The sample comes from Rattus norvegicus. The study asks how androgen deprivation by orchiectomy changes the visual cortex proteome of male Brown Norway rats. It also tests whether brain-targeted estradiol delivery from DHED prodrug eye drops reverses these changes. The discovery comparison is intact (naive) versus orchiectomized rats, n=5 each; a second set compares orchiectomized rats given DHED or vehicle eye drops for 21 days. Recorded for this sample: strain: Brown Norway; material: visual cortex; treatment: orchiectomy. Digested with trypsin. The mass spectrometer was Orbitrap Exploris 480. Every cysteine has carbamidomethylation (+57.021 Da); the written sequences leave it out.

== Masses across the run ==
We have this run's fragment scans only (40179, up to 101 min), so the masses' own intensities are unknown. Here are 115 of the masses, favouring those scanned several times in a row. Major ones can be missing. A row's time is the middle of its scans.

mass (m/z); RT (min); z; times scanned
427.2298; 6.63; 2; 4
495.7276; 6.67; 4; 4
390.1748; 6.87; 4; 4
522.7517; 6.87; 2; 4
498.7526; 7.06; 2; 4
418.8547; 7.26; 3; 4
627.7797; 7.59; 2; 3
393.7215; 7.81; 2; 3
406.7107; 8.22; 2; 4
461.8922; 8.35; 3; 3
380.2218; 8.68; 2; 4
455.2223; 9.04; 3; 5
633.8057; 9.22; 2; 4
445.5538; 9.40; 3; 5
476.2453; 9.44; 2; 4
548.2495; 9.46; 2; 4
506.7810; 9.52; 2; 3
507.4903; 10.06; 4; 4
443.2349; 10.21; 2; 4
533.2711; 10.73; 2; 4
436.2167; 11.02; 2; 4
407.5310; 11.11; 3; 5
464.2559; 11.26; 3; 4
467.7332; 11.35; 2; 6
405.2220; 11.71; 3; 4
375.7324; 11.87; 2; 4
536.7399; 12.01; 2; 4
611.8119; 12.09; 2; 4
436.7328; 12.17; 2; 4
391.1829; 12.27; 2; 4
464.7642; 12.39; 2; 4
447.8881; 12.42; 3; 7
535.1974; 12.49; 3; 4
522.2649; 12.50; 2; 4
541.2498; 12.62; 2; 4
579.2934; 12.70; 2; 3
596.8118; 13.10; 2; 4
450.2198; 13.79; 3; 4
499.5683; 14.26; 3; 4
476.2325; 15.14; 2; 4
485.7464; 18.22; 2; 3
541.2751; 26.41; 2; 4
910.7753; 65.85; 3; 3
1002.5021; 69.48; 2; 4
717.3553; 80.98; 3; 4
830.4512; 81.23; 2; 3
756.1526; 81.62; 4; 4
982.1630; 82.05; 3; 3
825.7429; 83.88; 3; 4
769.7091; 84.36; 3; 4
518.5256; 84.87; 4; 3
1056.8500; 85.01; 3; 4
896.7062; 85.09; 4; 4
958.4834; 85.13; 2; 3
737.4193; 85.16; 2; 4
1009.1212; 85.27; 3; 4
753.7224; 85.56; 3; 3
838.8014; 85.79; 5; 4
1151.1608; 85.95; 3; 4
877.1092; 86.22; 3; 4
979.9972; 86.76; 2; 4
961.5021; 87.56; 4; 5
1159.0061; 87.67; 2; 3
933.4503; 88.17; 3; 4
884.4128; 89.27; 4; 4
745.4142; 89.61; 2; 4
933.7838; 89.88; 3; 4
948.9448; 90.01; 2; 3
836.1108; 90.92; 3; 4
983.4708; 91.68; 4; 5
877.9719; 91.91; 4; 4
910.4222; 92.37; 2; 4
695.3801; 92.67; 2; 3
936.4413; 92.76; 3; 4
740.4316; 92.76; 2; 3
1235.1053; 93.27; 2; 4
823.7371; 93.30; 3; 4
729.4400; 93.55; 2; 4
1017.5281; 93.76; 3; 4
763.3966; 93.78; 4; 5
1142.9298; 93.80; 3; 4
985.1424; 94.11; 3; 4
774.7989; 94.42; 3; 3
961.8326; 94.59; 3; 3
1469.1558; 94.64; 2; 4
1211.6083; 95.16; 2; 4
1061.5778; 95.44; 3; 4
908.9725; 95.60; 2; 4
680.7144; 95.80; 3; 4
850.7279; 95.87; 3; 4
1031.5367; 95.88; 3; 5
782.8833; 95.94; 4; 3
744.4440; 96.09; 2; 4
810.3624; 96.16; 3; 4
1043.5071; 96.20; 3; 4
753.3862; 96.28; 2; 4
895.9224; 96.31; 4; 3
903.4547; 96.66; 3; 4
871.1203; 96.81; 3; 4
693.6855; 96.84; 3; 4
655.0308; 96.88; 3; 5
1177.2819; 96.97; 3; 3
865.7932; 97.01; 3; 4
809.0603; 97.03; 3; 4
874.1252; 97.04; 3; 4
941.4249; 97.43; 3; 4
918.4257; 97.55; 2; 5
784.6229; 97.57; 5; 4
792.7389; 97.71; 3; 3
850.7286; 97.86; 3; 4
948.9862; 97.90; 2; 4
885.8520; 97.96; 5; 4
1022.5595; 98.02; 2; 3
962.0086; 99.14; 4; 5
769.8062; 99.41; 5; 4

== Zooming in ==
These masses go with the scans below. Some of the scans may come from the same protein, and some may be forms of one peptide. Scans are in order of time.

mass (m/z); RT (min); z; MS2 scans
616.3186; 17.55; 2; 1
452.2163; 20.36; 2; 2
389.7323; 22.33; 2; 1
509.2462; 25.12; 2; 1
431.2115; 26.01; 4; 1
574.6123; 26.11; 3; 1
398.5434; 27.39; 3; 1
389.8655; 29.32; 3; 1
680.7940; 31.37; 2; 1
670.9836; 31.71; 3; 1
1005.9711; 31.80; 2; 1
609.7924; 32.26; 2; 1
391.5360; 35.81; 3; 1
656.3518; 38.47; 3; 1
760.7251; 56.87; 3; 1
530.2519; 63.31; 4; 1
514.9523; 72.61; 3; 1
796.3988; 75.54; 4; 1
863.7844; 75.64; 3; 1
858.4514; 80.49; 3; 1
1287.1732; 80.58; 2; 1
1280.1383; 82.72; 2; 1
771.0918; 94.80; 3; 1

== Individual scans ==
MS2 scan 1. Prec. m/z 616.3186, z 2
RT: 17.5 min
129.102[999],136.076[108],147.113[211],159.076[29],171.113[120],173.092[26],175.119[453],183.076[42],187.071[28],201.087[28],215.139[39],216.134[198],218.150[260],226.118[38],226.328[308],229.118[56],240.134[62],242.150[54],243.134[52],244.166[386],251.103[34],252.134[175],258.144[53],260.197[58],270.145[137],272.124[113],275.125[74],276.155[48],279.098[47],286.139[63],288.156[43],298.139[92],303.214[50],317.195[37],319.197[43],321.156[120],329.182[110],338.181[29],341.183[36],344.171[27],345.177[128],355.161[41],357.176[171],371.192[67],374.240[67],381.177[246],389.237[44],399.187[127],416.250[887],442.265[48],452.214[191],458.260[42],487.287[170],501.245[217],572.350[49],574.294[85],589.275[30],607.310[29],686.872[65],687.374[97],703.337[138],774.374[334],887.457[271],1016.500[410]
Top hit: SKELAEQEAAR 99%
Source protein: Plectin (Plec, P30427)
What each peak is: 175.119 -> y1+ | 317.195 -> y3+ | 574.294 -> y5+ | 703.337 -> y6+ | 774.374 -> y7+ | 887.457 -> y8+ | 1016.500 -> y9+ | 216.134 -> b2+ | 345.177 -> b3+ | 458.260 -> b4+ | 607.310 -> prec-H2O++ | 272.124 -> internal EAA | 442.265 -> internal KELA

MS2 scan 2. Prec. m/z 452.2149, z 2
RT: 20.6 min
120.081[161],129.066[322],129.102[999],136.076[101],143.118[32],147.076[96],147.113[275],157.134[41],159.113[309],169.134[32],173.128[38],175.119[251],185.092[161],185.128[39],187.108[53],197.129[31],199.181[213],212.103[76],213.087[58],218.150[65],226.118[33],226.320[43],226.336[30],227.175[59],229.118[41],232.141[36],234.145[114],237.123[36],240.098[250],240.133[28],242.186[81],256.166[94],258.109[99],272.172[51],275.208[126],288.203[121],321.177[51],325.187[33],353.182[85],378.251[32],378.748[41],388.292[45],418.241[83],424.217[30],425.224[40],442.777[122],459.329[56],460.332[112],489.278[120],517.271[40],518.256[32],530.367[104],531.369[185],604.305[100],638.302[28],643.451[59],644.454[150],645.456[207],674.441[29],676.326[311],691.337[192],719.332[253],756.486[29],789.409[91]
Top hit: DPSDASVGR 90%
Source protein: Secretogranin-1 (Chgb, O35314)
What each peak is: 175.119 -> y1+ | 232.141 -> y2+ | 418.241 -> y4+ | 489.278 -> y5+ | 604.305 -> y6+ | 691.337 -> y7+ | 213.087 -> b2+ | 185.092 -> a2+
Another precursor seems to contribute: EQLAALKK (2+), giving 147.113 -> y1+ | 258.109 -> b2+ | 275.208 -> y2+ | 388.292 -> y3+ | 459.329 -> y4+ | 530.367 -> y5+ | 643.451 -> y6+

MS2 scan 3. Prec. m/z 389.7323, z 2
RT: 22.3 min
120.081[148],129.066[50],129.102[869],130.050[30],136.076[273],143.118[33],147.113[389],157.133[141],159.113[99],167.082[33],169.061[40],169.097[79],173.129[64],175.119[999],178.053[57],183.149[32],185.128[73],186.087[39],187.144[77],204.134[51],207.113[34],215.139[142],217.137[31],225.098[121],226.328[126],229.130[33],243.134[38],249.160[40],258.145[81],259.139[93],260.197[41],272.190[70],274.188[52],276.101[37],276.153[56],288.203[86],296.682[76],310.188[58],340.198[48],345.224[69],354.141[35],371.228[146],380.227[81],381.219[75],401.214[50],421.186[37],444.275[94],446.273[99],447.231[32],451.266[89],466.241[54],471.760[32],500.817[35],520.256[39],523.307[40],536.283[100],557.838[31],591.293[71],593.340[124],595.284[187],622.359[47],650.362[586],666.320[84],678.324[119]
Top hit: KGFSIAR 99%
Source protein: Gamma-synuclein (Sncg, Q63544)
What each peak is: 175.119 -> y1+ | 446.273 -> y4+ | 593.340 -> y5+ | 650.362 -> y6+ | 229.130 -> y2-NH3+ | 169.097 -> b2-NH3+ | 381.219 -> prec-NH3++ | 120.081 -> imm. F

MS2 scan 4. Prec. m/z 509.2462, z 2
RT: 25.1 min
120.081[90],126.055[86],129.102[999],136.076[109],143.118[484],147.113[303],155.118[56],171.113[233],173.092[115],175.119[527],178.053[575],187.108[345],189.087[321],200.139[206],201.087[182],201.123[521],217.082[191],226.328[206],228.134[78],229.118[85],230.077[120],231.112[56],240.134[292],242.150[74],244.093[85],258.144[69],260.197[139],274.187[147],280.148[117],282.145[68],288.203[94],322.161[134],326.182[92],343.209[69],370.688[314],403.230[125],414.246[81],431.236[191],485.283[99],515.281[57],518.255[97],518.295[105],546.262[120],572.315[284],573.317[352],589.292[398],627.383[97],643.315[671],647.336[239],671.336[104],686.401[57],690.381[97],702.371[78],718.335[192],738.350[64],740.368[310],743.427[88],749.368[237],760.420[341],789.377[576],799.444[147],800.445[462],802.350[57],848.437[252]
Top hit: EVAEADEVR 99%
Source protein: Plectin (Plec, P30427)
What each peak is: 175.119 -> y1+ | 274.187 -> y2+ | 403.230 -> y3+ | 518.255 -> y4+ | 589.292 -> y5+ | 718.335 -> y6+ | 789.377 -> y7+ | 229.118 -> b2+ | 282.145 -> b3-H2O+ | 201.123 -> a2+

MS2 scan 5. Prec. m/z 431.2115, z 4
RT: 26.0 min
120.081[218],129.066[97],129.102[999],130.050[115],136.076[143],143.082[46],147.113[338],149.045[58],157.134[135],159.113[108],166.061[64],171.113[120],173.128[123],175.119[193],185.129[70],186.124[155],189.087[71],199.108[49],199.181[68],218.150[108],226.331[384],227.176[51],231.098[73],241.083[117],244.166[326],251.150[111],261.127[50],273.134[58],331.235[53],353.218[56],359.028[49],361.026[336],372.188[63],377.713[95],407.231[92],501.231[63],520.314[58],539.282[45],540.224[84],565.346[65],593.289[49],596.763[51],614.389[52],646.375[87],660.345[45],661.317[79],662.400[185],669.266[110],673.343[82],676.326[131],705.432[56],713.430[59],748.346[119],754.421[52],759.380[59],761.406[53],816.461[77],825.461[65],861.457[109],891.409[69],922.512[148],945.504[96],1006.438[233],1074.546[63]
Top hit: GGKEEEEEEGKIYPK 99%
Source protein: Secretogranin-1 (Chgb, O35314)
What each peak is: 147.113 -> y1+ | 244.166 -> y2+ | 407.231 -> y3+ | 520.314 -> y4+ | 705.432 -> y6+ | 353.218 -> y6++ | 372.188 -> b4+ | 501.231 -> b5+ | 129.102 -> y1-H2O+ | 816.461 -> y7-H2O+ | 945.504 -> y8-H2O+ | 1074.546 -> y9-H2O+ | 136.076 -> imm. Y

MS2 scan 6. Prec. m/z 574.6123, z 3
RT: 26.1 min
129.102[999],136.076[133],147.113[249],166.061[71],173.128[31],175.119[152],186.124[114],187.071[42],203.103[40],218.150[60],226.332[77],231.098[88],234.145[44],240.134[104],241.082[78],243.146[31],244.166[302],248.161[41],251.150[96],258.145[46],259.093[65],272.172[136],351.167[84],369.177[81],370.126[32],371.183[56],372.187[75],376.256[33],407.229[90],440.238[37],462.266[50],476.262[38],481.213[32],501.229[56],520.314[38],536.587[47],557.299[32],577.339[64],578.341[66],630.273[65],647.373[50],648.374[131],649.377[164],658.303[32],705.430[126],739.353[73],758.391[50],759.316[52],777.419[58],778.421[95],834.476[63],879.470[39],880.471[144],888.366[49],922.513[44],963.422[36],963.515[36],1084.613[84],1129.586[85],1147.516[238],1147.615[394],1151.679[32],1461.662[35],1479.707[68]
Same neutral mass as scan 5, at another charge and at about the same time. Shared peaks include scan 5's b4+, b5+, y1+, y2+, y3+, y4+ and y6+.
Top hit: GGKEEEEEEGKIYPK 99%
Source protein: Secretogranin-1 (Chgb, O35314)
What each peak is: 147.113 -> y1+ | 244.166 -> y2+ | 407.229 -> y3+ | 520.314 -> y4+ | 705.430 -> y6+ | 834.476 -> y7+ | 963.515 -> y8+ | 243.146 -> b3+ | 372.187 -> b4+ | 501.229 -> b5+ | 630.273 -> b6+ | 759.316 -> b7+ | 888.366 -> b8+ | 658.303 -> b12++ | 129.102 -> y1-H2O+ | 136.076 -> imm. Y

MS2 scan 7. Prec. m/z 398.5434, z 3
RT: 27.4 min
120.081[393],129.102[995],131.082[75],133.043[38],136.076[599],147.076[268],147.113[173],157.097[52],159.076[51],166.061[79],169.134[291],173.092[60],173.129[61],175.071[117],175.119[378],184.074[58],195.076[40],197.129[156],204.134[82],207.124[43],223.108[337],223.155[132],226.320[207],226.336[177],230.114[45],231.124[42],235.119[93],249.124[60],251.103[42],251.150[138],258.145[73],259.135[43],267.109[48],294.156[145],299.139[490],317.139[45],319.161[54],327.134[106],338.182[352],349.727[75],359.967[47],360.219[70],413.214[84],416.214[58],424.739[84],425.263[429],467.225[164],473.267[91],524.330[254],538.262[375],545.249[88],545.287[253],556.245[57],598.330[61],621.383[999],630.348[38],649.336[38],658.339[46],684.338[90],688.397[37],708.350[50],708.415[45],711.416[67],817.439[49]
Top hit: TQFEQLKDGK 90%
Source protein: Plectin (Plec, P30427)
What each peak is: 147.113 -> y1+ | 204.134 -> y2+ | 319.161 -> y3+ | 688.397 -> y6+ | 817.439 -> y7+ | 230.114 -> b2+ | 129.102 -> y1-H2O+ | 120.081 -> imm. F

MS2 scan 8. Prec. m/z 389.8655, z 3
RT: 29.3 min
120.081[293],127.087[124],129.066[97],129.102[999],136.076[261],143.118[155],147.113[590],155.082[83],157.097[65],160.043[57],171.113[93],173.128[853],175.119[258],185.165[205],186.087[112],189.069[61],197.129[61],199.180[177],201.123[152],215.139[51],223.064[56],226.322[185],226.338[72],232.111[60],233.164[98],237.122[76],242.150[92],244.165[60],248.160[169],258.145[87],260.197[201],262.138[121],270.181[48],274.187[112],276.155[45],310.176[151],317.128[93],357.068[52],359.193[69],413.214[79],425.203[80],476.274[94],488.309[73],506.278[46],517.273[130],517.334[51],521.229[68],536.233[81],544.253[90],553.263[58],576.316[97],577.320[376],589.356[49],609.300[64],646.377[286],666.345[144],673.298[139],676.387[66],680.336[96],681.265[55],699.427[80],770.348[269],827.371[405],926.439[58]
Top hit: AGLVGPEMHEK 99%
Source protein: Plectin (Plec, P30427)
What each peak is: 147.113 -> y1+ | 276.155 -> y2+ | 413.214 -> y3+ | 544.253 -> y4+ | 673.298 -> y5+ | 770.348 -> y6+ | 827.371 -> y7+ | 926.439 -> y8+ | 129.066 -> b2+ | 242.150 -> b3+ | 129.102 -> y1-H2O+ | 258.145 -> y2-H2O+ | 270.181 -> internal GLV

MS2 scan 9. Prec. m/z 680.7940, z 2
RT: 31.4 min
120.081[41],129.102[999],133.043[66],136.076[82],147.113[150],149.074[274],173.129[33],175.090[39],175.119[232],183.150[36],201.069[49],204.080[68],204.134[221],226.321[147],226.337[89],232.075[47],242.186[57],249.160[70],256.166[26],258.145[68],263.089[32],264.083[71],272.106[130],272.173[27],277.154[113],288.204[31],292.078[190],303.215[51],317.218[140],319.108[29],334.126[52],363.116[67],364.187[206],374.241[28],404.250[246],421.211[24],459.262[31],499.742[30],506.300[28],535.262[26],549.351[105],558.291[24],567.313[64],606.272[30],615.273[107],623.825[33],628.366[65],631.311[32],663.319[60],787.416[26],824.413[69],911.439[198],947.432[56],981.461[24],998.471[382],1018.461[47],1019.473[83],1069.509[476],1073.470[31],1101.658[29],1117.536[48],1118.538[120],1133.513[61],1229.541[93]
Top hit: MCASSCDFVKR 99%
Source protein: Lymphocyte antigen 6H (Ly6h, F1LNW6)
What each peak is: 175.119 -> y1+ | 303.215 -> y2+ | 549.351 -> y4+ | 824.413 -> y6+ | 911.439 -> y7+ | 998.471 -> y8+ | 499.742 -> y8++ | 1069.509 -> y9+ | 535.262 -> y9++ | 1229.541 -> y10+ | 615.273 -> y10++ | 292.078 -> b2+ | 363.116 -> b3+ | 606.272 -> y10-H2O++ | 264.083 -> a2+ | 319.108 -> internal CAS | 120.081 -> imm. F | 133.043 -> imm. C(cam)

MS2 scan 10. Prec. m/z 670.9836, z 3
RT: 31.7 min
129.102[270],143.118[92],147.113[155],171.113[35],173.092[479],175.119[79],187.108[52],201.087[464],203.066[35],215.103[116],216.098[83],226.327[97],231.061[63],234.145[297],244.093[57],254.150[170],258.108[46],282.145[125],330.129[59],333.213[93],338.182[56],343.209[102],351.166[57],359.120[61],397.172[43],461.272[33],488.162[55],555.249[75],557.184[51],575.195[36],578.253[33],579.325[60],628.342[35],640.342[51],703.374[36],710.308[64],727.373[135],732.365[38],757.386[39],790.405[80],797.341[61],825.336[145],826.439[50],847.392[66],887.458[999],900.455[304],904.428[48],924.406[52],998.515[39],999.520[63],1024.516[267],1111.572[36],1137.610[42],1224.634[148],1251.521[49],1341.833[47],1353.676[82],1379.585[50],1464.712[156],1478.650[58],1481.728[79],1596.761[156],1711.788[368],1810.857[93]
Top hit: EAVDDQESLHPSNQQVSK 99%
Source protein: Secretogranin-1 (Chgb, O35314)
What each peak is: 147.113 -> y1+ | 234.145 -> y2+ | 333.213 -> y3+ | 461.272 -> y4+ | 703.374 -> y6+ | 790.405 -> y7+ | 887.458 -> y8+ | 1024.516 -> y9+ | 1137.610 -> y10+ | 1224.634 -> y11+ | 1353.676 -> y12+ | 1481.728 -> y13+ | 1596.761 -> y14+ | 1711.788 -> y15+ | 1810.857 -> y16+ | 201.087 -> b2+ | 129.102 -> y1-H2O+ | 1464.712 -> y13-NH3+ | 732.365 -> y13-H2O++ | 847.392 -> y15-H2O++ | 282.145 -> b3-H2O+ | 397.172 -> b4-H2O+ | 924.406 -> b17-NH3++ | 173.092 -> a2+ | 143.118 -> internal AV-CO | 171.113 -> internal AV | 187.108 -> internal VS | 203.066 -> internal DD-CO | 215.103 -> internal VD | 216.098 -> internal DQ-CO | 231.061 -> internal DD | 244.093 -> internal DQ | 258.108 -> internal QE | 330.129 -> internal VDD | 338.182 -> internal SLH | 359.120 -> internal DDQ | 488.162 -> internal DDQE | 555.249 -> internal PSNQQ

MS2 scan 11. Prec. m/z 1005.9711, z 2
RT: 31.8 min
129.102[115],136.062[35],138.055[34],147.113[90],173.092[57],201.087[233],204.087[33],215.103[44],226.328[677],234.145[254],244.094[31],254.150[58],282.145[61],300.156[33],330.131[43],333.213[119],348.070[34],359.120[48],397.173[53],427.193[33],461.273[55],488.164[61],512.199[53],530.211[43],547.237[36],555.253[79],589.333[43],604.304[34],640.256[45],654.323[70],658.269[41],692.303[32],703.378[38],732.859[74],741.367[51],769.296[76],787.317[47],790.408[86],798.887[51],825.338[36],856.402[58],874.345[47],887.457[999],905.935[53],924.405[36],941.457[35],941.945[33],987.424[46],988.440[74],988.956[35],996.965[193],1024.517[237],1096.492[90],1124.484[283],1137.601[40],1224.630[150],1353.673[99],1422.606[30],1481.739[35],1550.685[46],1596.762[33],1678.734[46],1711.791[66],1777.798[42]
Same neutral mass as scan 10, at another charge and at about the same time. The peaks in common include that scan's y8+, y9+, y10+, y11+, y12+, y13+, y14+ and y15+.
Top hit: EAVDDQESLHPSNQQVSK 99%
Source protein: Secretogranin-1 (Chgb, O35314)
What each peak is: 147.113 -> y1+ | 234.145 -> y2+ | 333.213 -> y3+ | 461.273 -> y4+ | 589.333 -> y5+ | 703.378 -> y6+ | 790.408 -> y7+ | 887.457 -> y8+ | 1024.517 -> y9+ | 1137.601 -> y10+ | 1224.630 -> y11+ | 1353.673 -> y12+ | 1481.739 -> y13+ | 741.367 -> y13++ | 1596.762 -> y14+ | 798.887 -> y14++ | 1711.791 -> y15+ | 856.402 -> y15++ | 905.935 -> y16++ | 941.457 -> y17++ | 201.087 -> b2+ | 300.156 -> b3+ | 530.211 -> b5+ | 658.269 -> b6+ | 787.317 -> b7+ | 874.345 -> b8+ | 987.424 -> b9+ | 1124.484 -> b10+ | 1422.606 -> b13+ | 1550.685 -> b14+ | 1678.734 -> b15+ | 1777.798 -> b16+ | 129.102 -> y1-H2O+ | 604.304 -> y11-NH3++ | 732.859 -> y13-NH3++ | 282.145 -> b3-H2O+ | 397.173 -> b4-H2O+ | 512.199 -> b5-H2O+ | 640.256 -> b6-H2O+ | 769.296 -> b7-H2O+ | 924.405 -> b17-NH3++ | 173.092 -> a2+ | 1096.492 -> a10+ | 996.965 -> prec-H2O++ | 215.103 -> internal VD | 244.094 -> internal DQ | 330.131 -> internal VDD | 359.120 -> internal DDQ | 427.193 -> internal PSNQ | 488.164 -> internal DDQE | 555.253 -> internal PSNQQ | 654.323 -> internal PSNQQV

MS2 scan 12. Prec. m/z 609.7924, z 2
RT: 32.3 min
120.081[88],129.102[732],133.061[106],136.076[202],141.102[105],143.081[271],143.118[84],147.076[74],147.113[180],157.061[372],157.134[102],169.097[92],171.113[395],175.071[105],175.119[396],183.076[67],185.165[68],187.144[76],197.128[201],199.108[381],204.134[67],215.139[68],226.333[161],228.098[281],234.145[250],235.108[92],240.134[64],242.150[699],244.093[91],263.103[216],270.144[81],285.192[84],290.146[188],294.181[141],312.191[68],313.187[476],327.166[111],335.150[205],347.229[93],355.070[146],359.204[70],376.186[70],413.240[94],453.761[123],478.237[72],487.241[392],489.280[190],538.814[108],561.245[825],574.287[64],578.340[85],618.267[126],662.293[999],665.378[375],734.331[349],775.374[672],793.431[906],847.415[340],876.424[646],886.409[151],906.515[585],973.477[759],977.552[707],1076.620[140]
Top hit: SSAPTITPECR 99%
Source protein: Secretogranin-1 (Chgb, O35314)
What each peak is: 175.119 -> y1+ | 335.150 -> y2+ | 561.245 -> y4+ | 662.293 -> y5+ | 775.374 -> y6+ | 876.424 -> y7+ | 973.477 -> y8+ | 487.241 -> y8++ | 175.071 -> b2+ | 478.237 -> y8-H2O++ | 157.061 -> b2-H2O+ | 228.098 -> b3-H2O+ | 147.076 -> a2+ | 270.144 -> internal APT | 294.181 -> internal PTI-H2O | 312.191 -> internal PTI | 413.240 -> internal PTIT

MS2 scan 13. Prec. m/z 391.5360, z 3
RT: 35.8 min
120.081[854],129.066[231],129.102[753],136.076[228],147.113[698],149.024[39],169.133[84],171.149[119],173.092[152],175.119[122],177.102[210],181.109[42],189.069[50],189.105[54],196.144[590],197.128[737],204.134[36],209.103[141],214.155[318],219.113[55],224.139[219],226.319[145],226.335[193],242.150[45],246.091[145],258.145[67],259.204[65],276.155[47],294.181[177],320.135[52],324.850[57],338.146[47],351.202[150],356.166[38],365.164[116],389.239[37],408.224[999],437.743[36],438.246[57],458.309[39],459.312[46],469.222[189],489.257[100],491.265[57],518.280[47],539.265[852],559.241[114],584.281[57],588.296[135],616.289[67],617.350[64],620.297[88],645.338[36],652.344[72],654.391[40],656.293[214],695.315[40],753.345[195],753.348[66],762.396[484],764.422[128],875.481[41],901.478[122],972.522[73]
Top hit: AEAHFVELEK 99%
Source protein: Secretogranin-1 (Chgb, O35314)
What each peak is: 147.113 -> y1+ | 276.155 -> y2+ | 389.239 -> y3+ | 518.280 -> y4+ | 617.350 -> y5+ | 764.422 -> y6+ | 901.478 -> y7+ | 972.522 -> y8+ | 129.102 -> y1-H2O+ | 258.145 -> y2-H2O+ | 173.092 -> a2+ | 120.081 -> imm. F
Another precursor seems to contribute: QIMGGFK (2+), giving 242.150 -> b2+ | 294.181 -> y2+ | 351.202 -> y3+ | 408.224 -> y4+ | 539.265 -> y5+ | 652.344 -> y6+

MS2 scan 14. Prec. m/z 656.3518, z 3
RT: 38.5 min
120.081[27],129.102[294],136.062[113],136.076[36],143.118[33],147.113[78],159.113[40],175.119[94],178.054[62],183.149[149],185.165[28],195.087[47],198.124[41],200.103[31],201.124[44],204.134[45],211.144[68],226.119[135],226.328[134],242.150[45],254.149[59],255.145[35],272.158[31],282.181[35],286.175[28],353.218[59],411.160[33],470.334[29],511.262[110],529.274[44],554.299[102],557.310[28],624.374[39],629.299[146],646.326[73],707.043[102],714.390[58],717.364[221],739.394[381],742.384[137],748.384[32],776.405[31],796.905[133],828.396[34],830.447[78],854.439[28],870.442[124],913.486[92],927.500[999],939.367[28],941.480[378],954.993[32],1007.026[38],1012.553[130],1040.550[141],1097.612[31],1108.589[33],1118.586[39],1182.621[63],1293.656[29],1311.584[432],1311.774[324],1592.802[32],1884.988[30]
Top hit: SRQEQIQAVPIANSQAAR 99%
Source protein: Plectin (Plec, P30427)
What each peak is: 175.119 -> y1+ | 646.326 -> y6+ | 717.364 -> y7+ | 830.447 -> y8+ | 927.500 -> y9+ | 1097.612 -> y11+ | 629.299 -> b5+ | 742.384 -> b6+ | 870.442 -> b7+ | 941.480 -> b8+ | 1040.550 -> b9+ | 714.390 -> a6+ | 913.486 -> a8+ | 1012.553 -> a9+ | 282.181 -> internal PIA

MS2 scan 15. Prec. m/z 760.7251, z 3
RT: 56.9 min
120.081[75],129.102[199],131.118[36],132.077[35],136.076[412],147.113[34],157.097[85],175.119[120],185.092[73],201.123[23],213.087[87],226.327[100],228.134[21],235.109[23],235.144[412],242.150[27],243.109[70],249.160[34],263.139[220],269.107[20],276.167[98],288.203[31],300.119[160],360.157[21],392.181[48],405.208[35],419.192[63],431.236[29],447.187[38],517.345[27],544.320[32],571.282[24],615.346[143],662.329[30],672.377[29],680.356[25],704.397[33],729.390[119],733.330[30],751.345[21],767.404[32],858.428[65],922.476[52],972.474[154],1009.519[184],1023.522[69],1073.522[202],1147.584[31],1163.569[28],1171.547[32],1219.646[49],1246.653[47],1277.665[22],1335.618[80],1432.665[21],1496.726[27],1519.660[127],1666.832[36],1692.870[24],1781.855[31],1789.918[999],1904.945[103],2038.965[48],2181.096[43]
Top hit: VYLDPSTREPVTYSQLQQR 99%
Source protein: Plectin (Plec, P30427)
What each peak is: 175.119 -> y1+ | 431.236 -> y3+ | 544.320 -> y4+ | 672.377 -> y5+ | 922.476 -> y7+ | 1023.522 -> y8+ | 1219.646 -> y10+ | 1692.870 -> y14+ | 1789.918 -> y15+ | 1904.945 -> y16+ | 1009.519 -> y17++ | 2181.096 -> y18+ | 263.139 -> b2+ | 571.282 -> b10-NH3++ | 235.144 -> a2+ | 201.123 -> internal VT | 213.087 -> internal DP | 242.150 -> internal QL | 392.181 -> internal YLD | 136.076 -> imm. Y
Another precursor seems to contribute: SPDFTNENPLETR (2+), giving 185.092 -> b2+ | 276.167 -> y2+ | 300.119 -> b3+ | 405.208 -> y3+ | 447.187 -> b4+ | 615.346 -> y5+ | 729.390 -> y6+ | 858.428 -> y7+ | 972.474 -> y8+ | 1073.522 -> y9+ | 1335.618 -> y11+ | 1432.665 -> y12+

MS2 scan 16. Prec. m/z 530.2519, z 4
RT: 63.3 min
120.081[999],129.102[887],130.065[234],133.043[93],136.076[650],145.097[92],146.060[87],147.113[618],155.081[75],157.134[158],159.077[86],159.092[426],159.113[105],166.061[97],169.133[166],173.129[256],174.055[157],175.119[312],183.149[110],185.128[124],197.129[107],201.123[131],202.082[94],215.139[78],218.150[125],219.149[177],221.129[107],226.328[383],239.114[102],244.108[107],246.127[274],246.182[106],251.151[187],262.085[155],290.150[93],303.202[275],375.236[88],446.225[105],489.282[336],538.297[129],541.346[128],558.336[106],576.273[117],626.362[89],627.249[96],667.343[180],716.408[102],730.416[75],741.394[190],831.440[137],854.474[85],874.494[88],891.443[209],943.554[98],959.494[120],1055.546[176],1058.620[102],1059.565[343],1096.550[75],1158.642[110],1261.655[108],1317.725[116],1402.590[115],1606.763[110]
Top hit: TCIHTFFDHQDQVWGVK 99%
Source protein: Superkiller complex protein 8 (Skic8, Q4V7A0)
What each peak is: 147.113 -> y1+ | 246.182 -> y2+ | 303.202 -> y3+ | 489.282 -> y4+ | 716.408 -> y6+ | 831.440 -> y7+ | 959.494 -> y8+ | 1096.550 -> y9+ | 1606.763 -> y13+ | 262.085 -> b2+ | 1402.590 -> b11+ | 129.102 -> y1-H2O+ | 120.081 -> imm. F | 133.043 -> imm. C(cam) | 159.092 -> imm. W

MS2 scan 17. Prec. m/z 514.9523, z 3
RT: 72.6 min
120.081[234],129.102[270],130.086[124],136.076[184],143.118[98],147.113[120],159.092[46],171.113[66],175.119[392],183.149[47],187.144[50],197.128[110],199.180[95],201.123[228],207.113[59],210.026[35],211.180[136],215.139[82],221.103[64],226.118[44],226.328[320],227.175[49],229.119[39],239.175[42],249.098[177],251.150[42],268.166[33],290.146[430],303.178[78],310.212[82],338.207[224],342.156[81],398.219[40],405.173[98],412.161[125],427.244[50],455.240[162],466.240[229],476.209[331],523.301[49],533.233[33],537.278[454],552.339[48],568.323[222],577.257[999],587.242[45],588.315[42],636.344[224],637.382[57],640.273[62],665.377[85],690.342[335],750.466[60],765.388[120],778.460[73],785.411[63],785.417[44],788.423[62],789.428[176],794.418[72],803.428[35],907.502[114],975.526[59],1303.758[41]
Top hit: LGFHLPLEVAYQR 99%
Source protein: Plectin (Plec, P30427)
What each peak is: 175.119 -> y1+ | 303.178 -> y2+ | 466.240 -> y3+ | 537.278 -> y4+ | 636.344 -> y5+ | 765.388 -> y6+ | 975.526 -> y8+ | 171.113 -> b2+ | 455.240 -> b4+ | 568.323 -> b5+ | 665.377 -> b6+ | 778.460 -> b7+ | 907.502 -> b8+ | 143.118 -> a2+ | 427.244 -> a4+ | 637.382 -> a6+ | 750.466 -> a7+ | 342.156 -> internal GFH | 398.219 -> internal FHL | 120.081 -> imm. F | 136.076 -> imm. Y

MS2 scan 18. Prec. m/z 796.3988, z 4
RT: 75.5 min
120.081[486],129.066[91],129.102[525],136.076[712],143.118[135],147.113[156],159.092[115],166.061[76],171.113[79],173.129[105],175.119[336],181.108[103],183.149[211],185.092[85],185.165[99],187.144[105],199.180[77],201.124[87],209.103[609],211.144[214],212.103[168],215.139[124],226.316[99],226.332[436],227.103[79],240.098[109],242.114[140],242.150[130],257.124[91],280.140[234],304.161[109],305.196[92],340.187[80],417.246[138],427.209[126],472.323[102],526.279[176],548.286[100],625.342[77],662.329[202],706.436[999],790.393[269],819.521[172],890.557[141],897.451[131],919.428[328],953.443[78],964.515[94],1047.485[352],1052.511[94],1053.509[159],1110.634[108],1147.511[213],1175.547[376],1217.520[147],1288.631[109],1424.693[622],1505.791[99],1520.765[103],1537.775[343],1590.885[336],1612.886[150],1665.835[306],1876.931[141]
Top hit: AHAFVVQQREEELQQTLQQEQNMLER 99%
Source protein: Plectin (Plec, P30427)
What each peak is: 175.119 -> y1+ | 304.161 -> y2+ | 417.246 -> y3+ | 548.286 -> y4+ | 662.329 -> y5+ | 790.393 -> y6+ | 919.428 -> y7+ | 1047.485 -> y8+ | 1175.547 -> y9+ | 1288.631 -> y10+ | 209.103 -> b2+ | 280.140 -> b3+ | 427.209 -> b4+ | 526.279 -> b5+ | 625.342 -> b6+ | 1424.693 -> b12+ | 1537.775 -> b13+ | 1665.835 -> b14+ | 897.451 -> b15++ | 1876.931 -> b16-H2O+ | 181.108 -> a2+ | 187.144 -> internal TL-CO | 215.139 -> internal TL | 242.150 -> internal LQ | 257.124 -> internal QQ | 120.081 -> imm. F

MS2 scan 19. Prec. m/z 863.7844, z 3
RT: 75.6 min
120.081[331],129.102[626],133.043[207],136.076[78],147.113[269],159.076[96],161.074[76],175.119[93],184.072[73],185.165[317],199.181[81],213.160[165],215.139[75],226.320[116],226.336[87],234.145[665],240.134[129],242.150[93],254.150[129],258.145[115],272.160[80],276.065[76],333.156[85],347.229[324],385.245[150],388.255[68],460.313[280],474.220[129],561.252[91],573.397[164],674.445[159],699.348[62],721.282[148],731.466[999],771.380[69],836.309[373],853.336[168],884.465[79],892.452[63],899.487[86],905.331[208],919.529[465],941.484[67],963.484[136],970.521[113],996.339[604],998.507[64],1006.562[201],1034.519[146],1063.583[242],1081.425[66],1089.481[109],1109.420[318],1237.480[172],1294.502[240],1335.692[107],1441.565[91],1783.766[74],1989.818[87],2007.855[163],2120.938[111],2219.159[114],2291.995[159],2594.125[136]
Top hit: VLTEEEKKELENLAAM(+15.99)DLELQK 90%
Source protein: Secretogranin-1 (Chgb, O35314)
What each peak is: 147.113 -> y1+ | 388.255 -> y3+ | 892.452 -> y7+ | 963.484 -> y8+ | 1034.519 -> y9+ | 213.160 -> b2+ | 129.102 -> y1-H2O+ | 258.145 -> y2-NH3+ | 899.487 -> y8-CH4SO+ | 970.521 -> y9-CH4SO+ | 185.165 -> a2+
Another precursor seems to contribute: KESESCDCLQGFQLTHSLGGGTGSGMGTLLISK (4+), giving 234.145 -> y2+ | 347.229 -> y3+ | 460.313 -> y4+ | 474.220 -> b4+ | 561.252 -> b5+ | 573.397 -> y5+ | 674.445 -> y6+ | 721.282 -> b6+ | 731.466 -> y7+ | 836.309 -> b7+ | 919.529 -> y9+ | 996.339 -> b8+ | 1006.562 -> y10+ | 1063.583 -> y11+ | 1109.420 -> b9+ | 1237.480 -> b10+ | 1294.502 -> b11+ | 1335.692 -> y15+ | 1441.565 -> b12+ | 1783.766 -> b15+ | 2007.855 -> b17+ | 2120.938 -> b18+ | 2219.159 -> y23+ | 2291.995 -> b21+ | 2594.125 -> b25+

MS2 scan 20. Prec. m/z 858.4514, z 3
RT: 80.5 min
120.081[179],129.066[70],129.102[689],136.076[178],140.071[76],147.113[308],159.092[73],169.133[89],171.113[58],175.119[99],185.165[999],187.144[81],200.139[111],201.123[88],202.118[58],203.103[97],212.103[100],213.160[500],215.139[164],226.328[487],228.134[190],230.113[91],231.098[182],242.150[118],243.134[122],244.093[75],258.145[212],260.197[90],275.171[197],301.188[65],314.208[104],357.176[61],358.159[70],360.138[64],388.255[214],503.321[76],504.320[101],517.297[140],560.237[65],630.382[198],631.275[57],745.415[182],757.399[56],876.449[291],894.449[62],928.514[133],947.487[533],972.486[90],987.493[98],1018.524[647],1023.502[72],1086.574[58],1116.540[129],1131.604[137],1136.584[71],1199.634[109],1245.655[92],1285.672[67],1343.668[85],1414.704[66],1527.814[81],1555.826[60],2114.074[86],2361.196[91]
Compared with scan 19, this peptide measures about 16.00 Da lighter. Shared peaks include that scan's b2+, y1+ and y3+. Shifted by that mass: that scan's y7+ to 876.449, y8+ to 947.487, y9+ to 1018.524.
Top hit: VLTEEEKKELENLAAMDLELQK 99%
Source protein: Secretogranin-1 (Chgb, O35314)
What each peak is: 147.113 -> y1+ | 275.171 -> y2+ | 388.255 -> y3+ | 517.297 -> y4+ | 630.382 -> y5+ | 745.415 -> y6+ | 876.449 -> y7+ | 947.487 -> y8+ | 1018.524 -> y9+ | 1131.604 -> y10+ | 1245.655 -> y11+ | 2361.196 -> y20+ | 213.160 -> b2+ | 314.208 -> b3+ | 1086.574 -> b9+ | 1555.826 -> b13+ | 972.486 -> b17++ | 129.102 -> y1-H2O+ | 258.145 -> y2-NH3+ | 2114.074 -> y18-NH3+ | 185.165 -> a2+ | 187.144 -> internal LT-CO | 200.139 -> internal NL-CO | 203.103 -> internal TE-CO | 215.139 -> internal LT | 228.134 -> internal NL | 231.098 -> internal TE | 242.150 -> internal LQ | 243.134 -> internal EL | 244.093 -> internal EN | 357.176 -> internal LEN | 358.159 -> internal DLE | 360.138 -> internal TEE

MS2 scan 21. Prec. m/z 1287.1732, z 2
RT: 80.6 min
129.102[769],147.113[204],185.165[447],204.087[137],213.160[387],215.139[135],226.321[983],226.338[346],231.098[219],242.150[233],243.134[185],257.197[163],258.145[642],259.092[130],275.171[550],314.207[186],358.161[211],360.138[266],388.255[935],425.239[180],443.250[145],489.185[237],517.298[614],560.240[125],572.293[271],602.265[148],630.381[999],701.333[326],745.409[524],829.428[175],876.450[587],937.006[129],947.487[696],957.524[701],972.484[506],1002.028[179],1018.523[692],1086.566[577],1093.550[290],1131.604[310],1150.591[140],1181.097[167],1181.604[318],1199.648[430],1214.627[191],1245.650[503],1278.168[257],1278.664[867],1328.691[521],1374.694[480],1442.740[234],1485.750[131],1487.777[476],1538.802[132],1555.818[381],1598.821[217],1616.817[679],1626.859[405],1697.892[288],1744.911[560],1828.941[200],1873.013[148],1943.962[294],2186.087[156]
The same neutral mass as scan 20, at another charge and at about the same time. Shared peaks include that scan's y4+, y5+, y6+, y7+, y8+, y9+, y10+ and y11+.
Top hit: VLTEEEKKELENLAAMDLELQK 99%
Source protein: Secretogranin-1 (Chgb, O35314)
What each peak is: 147.113 -> y1+ | 275.171 -> y2+ | 388.255 -> y3+ | 517.298 -> y4+ | 630.381 -> y5+ | 745.409 -> y6+ | 876.450 -> y7+ | 947.487 -> y8+ | 1018.523 -> y9+ | 1131.604 -> y10+ | 1245.650 -> y11+ | 1374.694 -> y12+ | 1487.777 -> y13+ | 1616.817 -> y14+ | 1744.911 -> y15+ | 1873.013 -> y16+ | 937.006 -> y16++ | 1181.097 -> y20++ | 213.160 -> b2+ | 314.207 -> b3+ | 443.250 -> b4+ | 572.293 -> b5+ | 701.333 -> b6+ | 829.428 -> b7+ | 957.524 -> b8+ | 1086.566 -> b9+ | 1199.648 -> b10+ | 1328.691 -> b11+ | 1442.740 -> b12+ | 1555.818 -> b13+ | 1626.859 -> b14+ | 1697.892 -> b15+ | 1828.941 -> b16+ | 1943.962 -> b17+ | 972.484 -> b17++ | 2186.087 -> b19+ | 1093.550 -> b19++ | 129.102 -> y1-H2O+ | 258.145 -> y2-NH3+ | 1598.821 -> y14-H2O+ | 425.239 -> b4-H2O+ | 1538.802 -> b13-NH3+ | 185.165 -> a2+ | 1278.168 -> prec-H2O++ | 1278.664 -> prec-NH3++ | 215.139 -> internal LT | 231.098 -> internal TE | 242.150 -> internal LQ | 243.134 -> internal EL | 257.197 -> internal KK | 259.092 -> internal EE | 358.161 -> internal DLE | 360.138 -> internal TEE | 489.185 -> internal TEEE | 1181.604 -> y20++ isotope

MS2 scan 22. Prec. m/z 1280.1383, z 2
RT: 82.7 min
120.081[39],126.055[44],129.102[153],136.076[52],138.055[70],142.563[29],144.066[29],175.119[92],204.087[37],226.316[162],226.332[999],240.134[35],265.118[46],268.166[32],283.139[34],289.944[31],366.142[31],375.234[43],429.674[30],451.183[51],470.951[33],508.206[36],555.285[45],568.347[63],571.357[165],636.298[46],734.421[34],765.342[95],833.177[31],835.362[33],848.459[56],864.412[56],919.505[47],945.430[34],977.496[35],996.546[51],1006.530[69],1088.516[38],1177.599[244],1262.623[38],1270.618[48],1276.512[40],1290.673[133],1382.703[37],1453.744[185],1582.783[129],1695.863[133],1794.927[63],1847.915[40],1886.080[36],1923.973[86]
Top hit: YTADGKEVLEYLGNSANYPVSIR 99%
Source protein: Trafficking protein particle complex subunit (rCG_58353, A6J3Y5)
What each peak is: 175.119 -> y1+ | 375.234 -> y3+ | 571.357 -> y5+ | 734.421 -> y6+ | 848.459 -> y7+ | 919.505 -> y8+ | 1006.530 -> y9+ | 1177.599 -> y11+ | 1290.673 -> y12+ | 1453.744 -> y13+ | 1582.783 -> y14+ | 1695.863 -> y15+ | 1794.927 -> y16+ | 1923.973 -> y17+ | 265.118 -> b2+ | 451.183 -> b4+ | 508.206 -> b5+ | 636.298 -> b6+ | 765.342 -> b7+ | 864.412 -> b8+ | 977.496 -> b9+ | 1088.516 -> b10-H2O+ | 136.076 -> imm. Y

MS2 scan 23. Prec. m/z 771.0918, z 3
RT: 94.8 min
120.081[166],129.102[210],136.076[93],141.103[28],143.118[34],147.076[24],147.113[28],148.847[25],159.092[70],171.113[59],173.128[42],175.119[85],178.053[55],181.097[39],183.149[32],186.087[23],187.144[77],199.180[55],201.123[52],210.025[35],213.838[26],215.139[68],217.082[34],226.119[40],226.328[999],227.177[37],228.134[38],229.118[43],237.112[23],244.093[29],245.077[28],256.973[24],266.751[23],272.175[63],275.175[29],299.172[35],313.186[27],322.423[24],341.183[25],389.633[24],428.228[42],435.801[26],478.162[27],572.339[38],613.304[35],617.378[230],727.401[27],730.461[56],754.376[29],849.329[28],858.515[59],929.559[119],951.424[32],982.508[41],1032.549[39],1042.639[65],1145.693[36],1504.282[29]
Top hit: unknown

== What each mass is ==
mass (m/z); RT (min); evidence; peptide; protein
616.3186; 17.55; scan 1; SKELAEQEAAR; Plec
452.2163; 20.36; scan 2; DPSDASVGR; Chgb
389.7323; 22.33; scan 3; KGFSIAR; Sncg
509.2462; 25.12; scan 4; EVAEADEVR; Plec
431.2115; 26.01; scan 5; GGKEEEEEEGKIYPK; Chgb
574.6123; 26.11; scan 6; GGKEEEEEEGKIYPK; Chgb
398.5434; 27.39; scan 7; TQFEQLKDGK; Plec
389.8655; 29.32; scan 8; AGLVGPEMHEK; Plec
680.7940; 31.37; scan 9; MCASSCDFVKR; Ly6h
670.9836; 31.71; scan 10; EAVDDQESLHPSNQQVSK; Chgb
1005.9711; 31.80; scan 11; EAVDDQESLHPSNQQVSK; Chgb
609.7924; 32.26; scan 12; SSAPTITPECR; Chgb
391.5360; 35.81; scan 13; AEAHFVELEK; Chgb
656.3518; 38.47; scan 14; SRQEQIQAVPIANSQAAR; Plec
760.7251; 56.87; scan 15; VYLDPSTREPVTYSQLQQR; Plec
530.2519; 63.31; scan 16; TCIHTFFDHQDQVWGVK; Skic8
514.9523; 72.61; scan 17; LGFHLPLEVAYQR; Plec
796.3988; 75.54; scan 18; AHAFVVQQREEELQQTLQQEQNMLER; Plec
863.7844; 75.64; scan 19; VLTEEEKKELENLAAM(+15.99)DLELQK; Chgb
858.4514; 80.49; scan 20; VLTEEEKKELENLAAMDLELQK; Chgb
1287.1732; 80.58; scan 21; VLTEEEKKELENLAAMDLELQK; Chgb
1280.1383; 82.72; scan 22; YTADGKEVLEYLGNSANYPVSIR; Trafficking protein particle complex subunit (A6J3Y5)
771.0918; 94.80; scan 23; unlabelled; -

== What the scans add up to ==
- Scans 1, 4, 7, 8, 14, 15, 17 and 18: 8 peptides of Plectin (Plec, P30427). These scans cover residues 1368-1385, 2101-2111, 2193-2218, 3149-3157, 3224-3234, 3320-3338, 3466-3475 and 3954-3966 of its 4687 residues.
- Scans 2, 5, 6, 10, 11, 12, 13, 19, 20 and 21: 6 peptides of Secretogranin-1 (Chgb, O35314). These scans cover residues 48-58, 88-96, 131-148, 159-173, 216-225 and 645-666 of its 675 residues.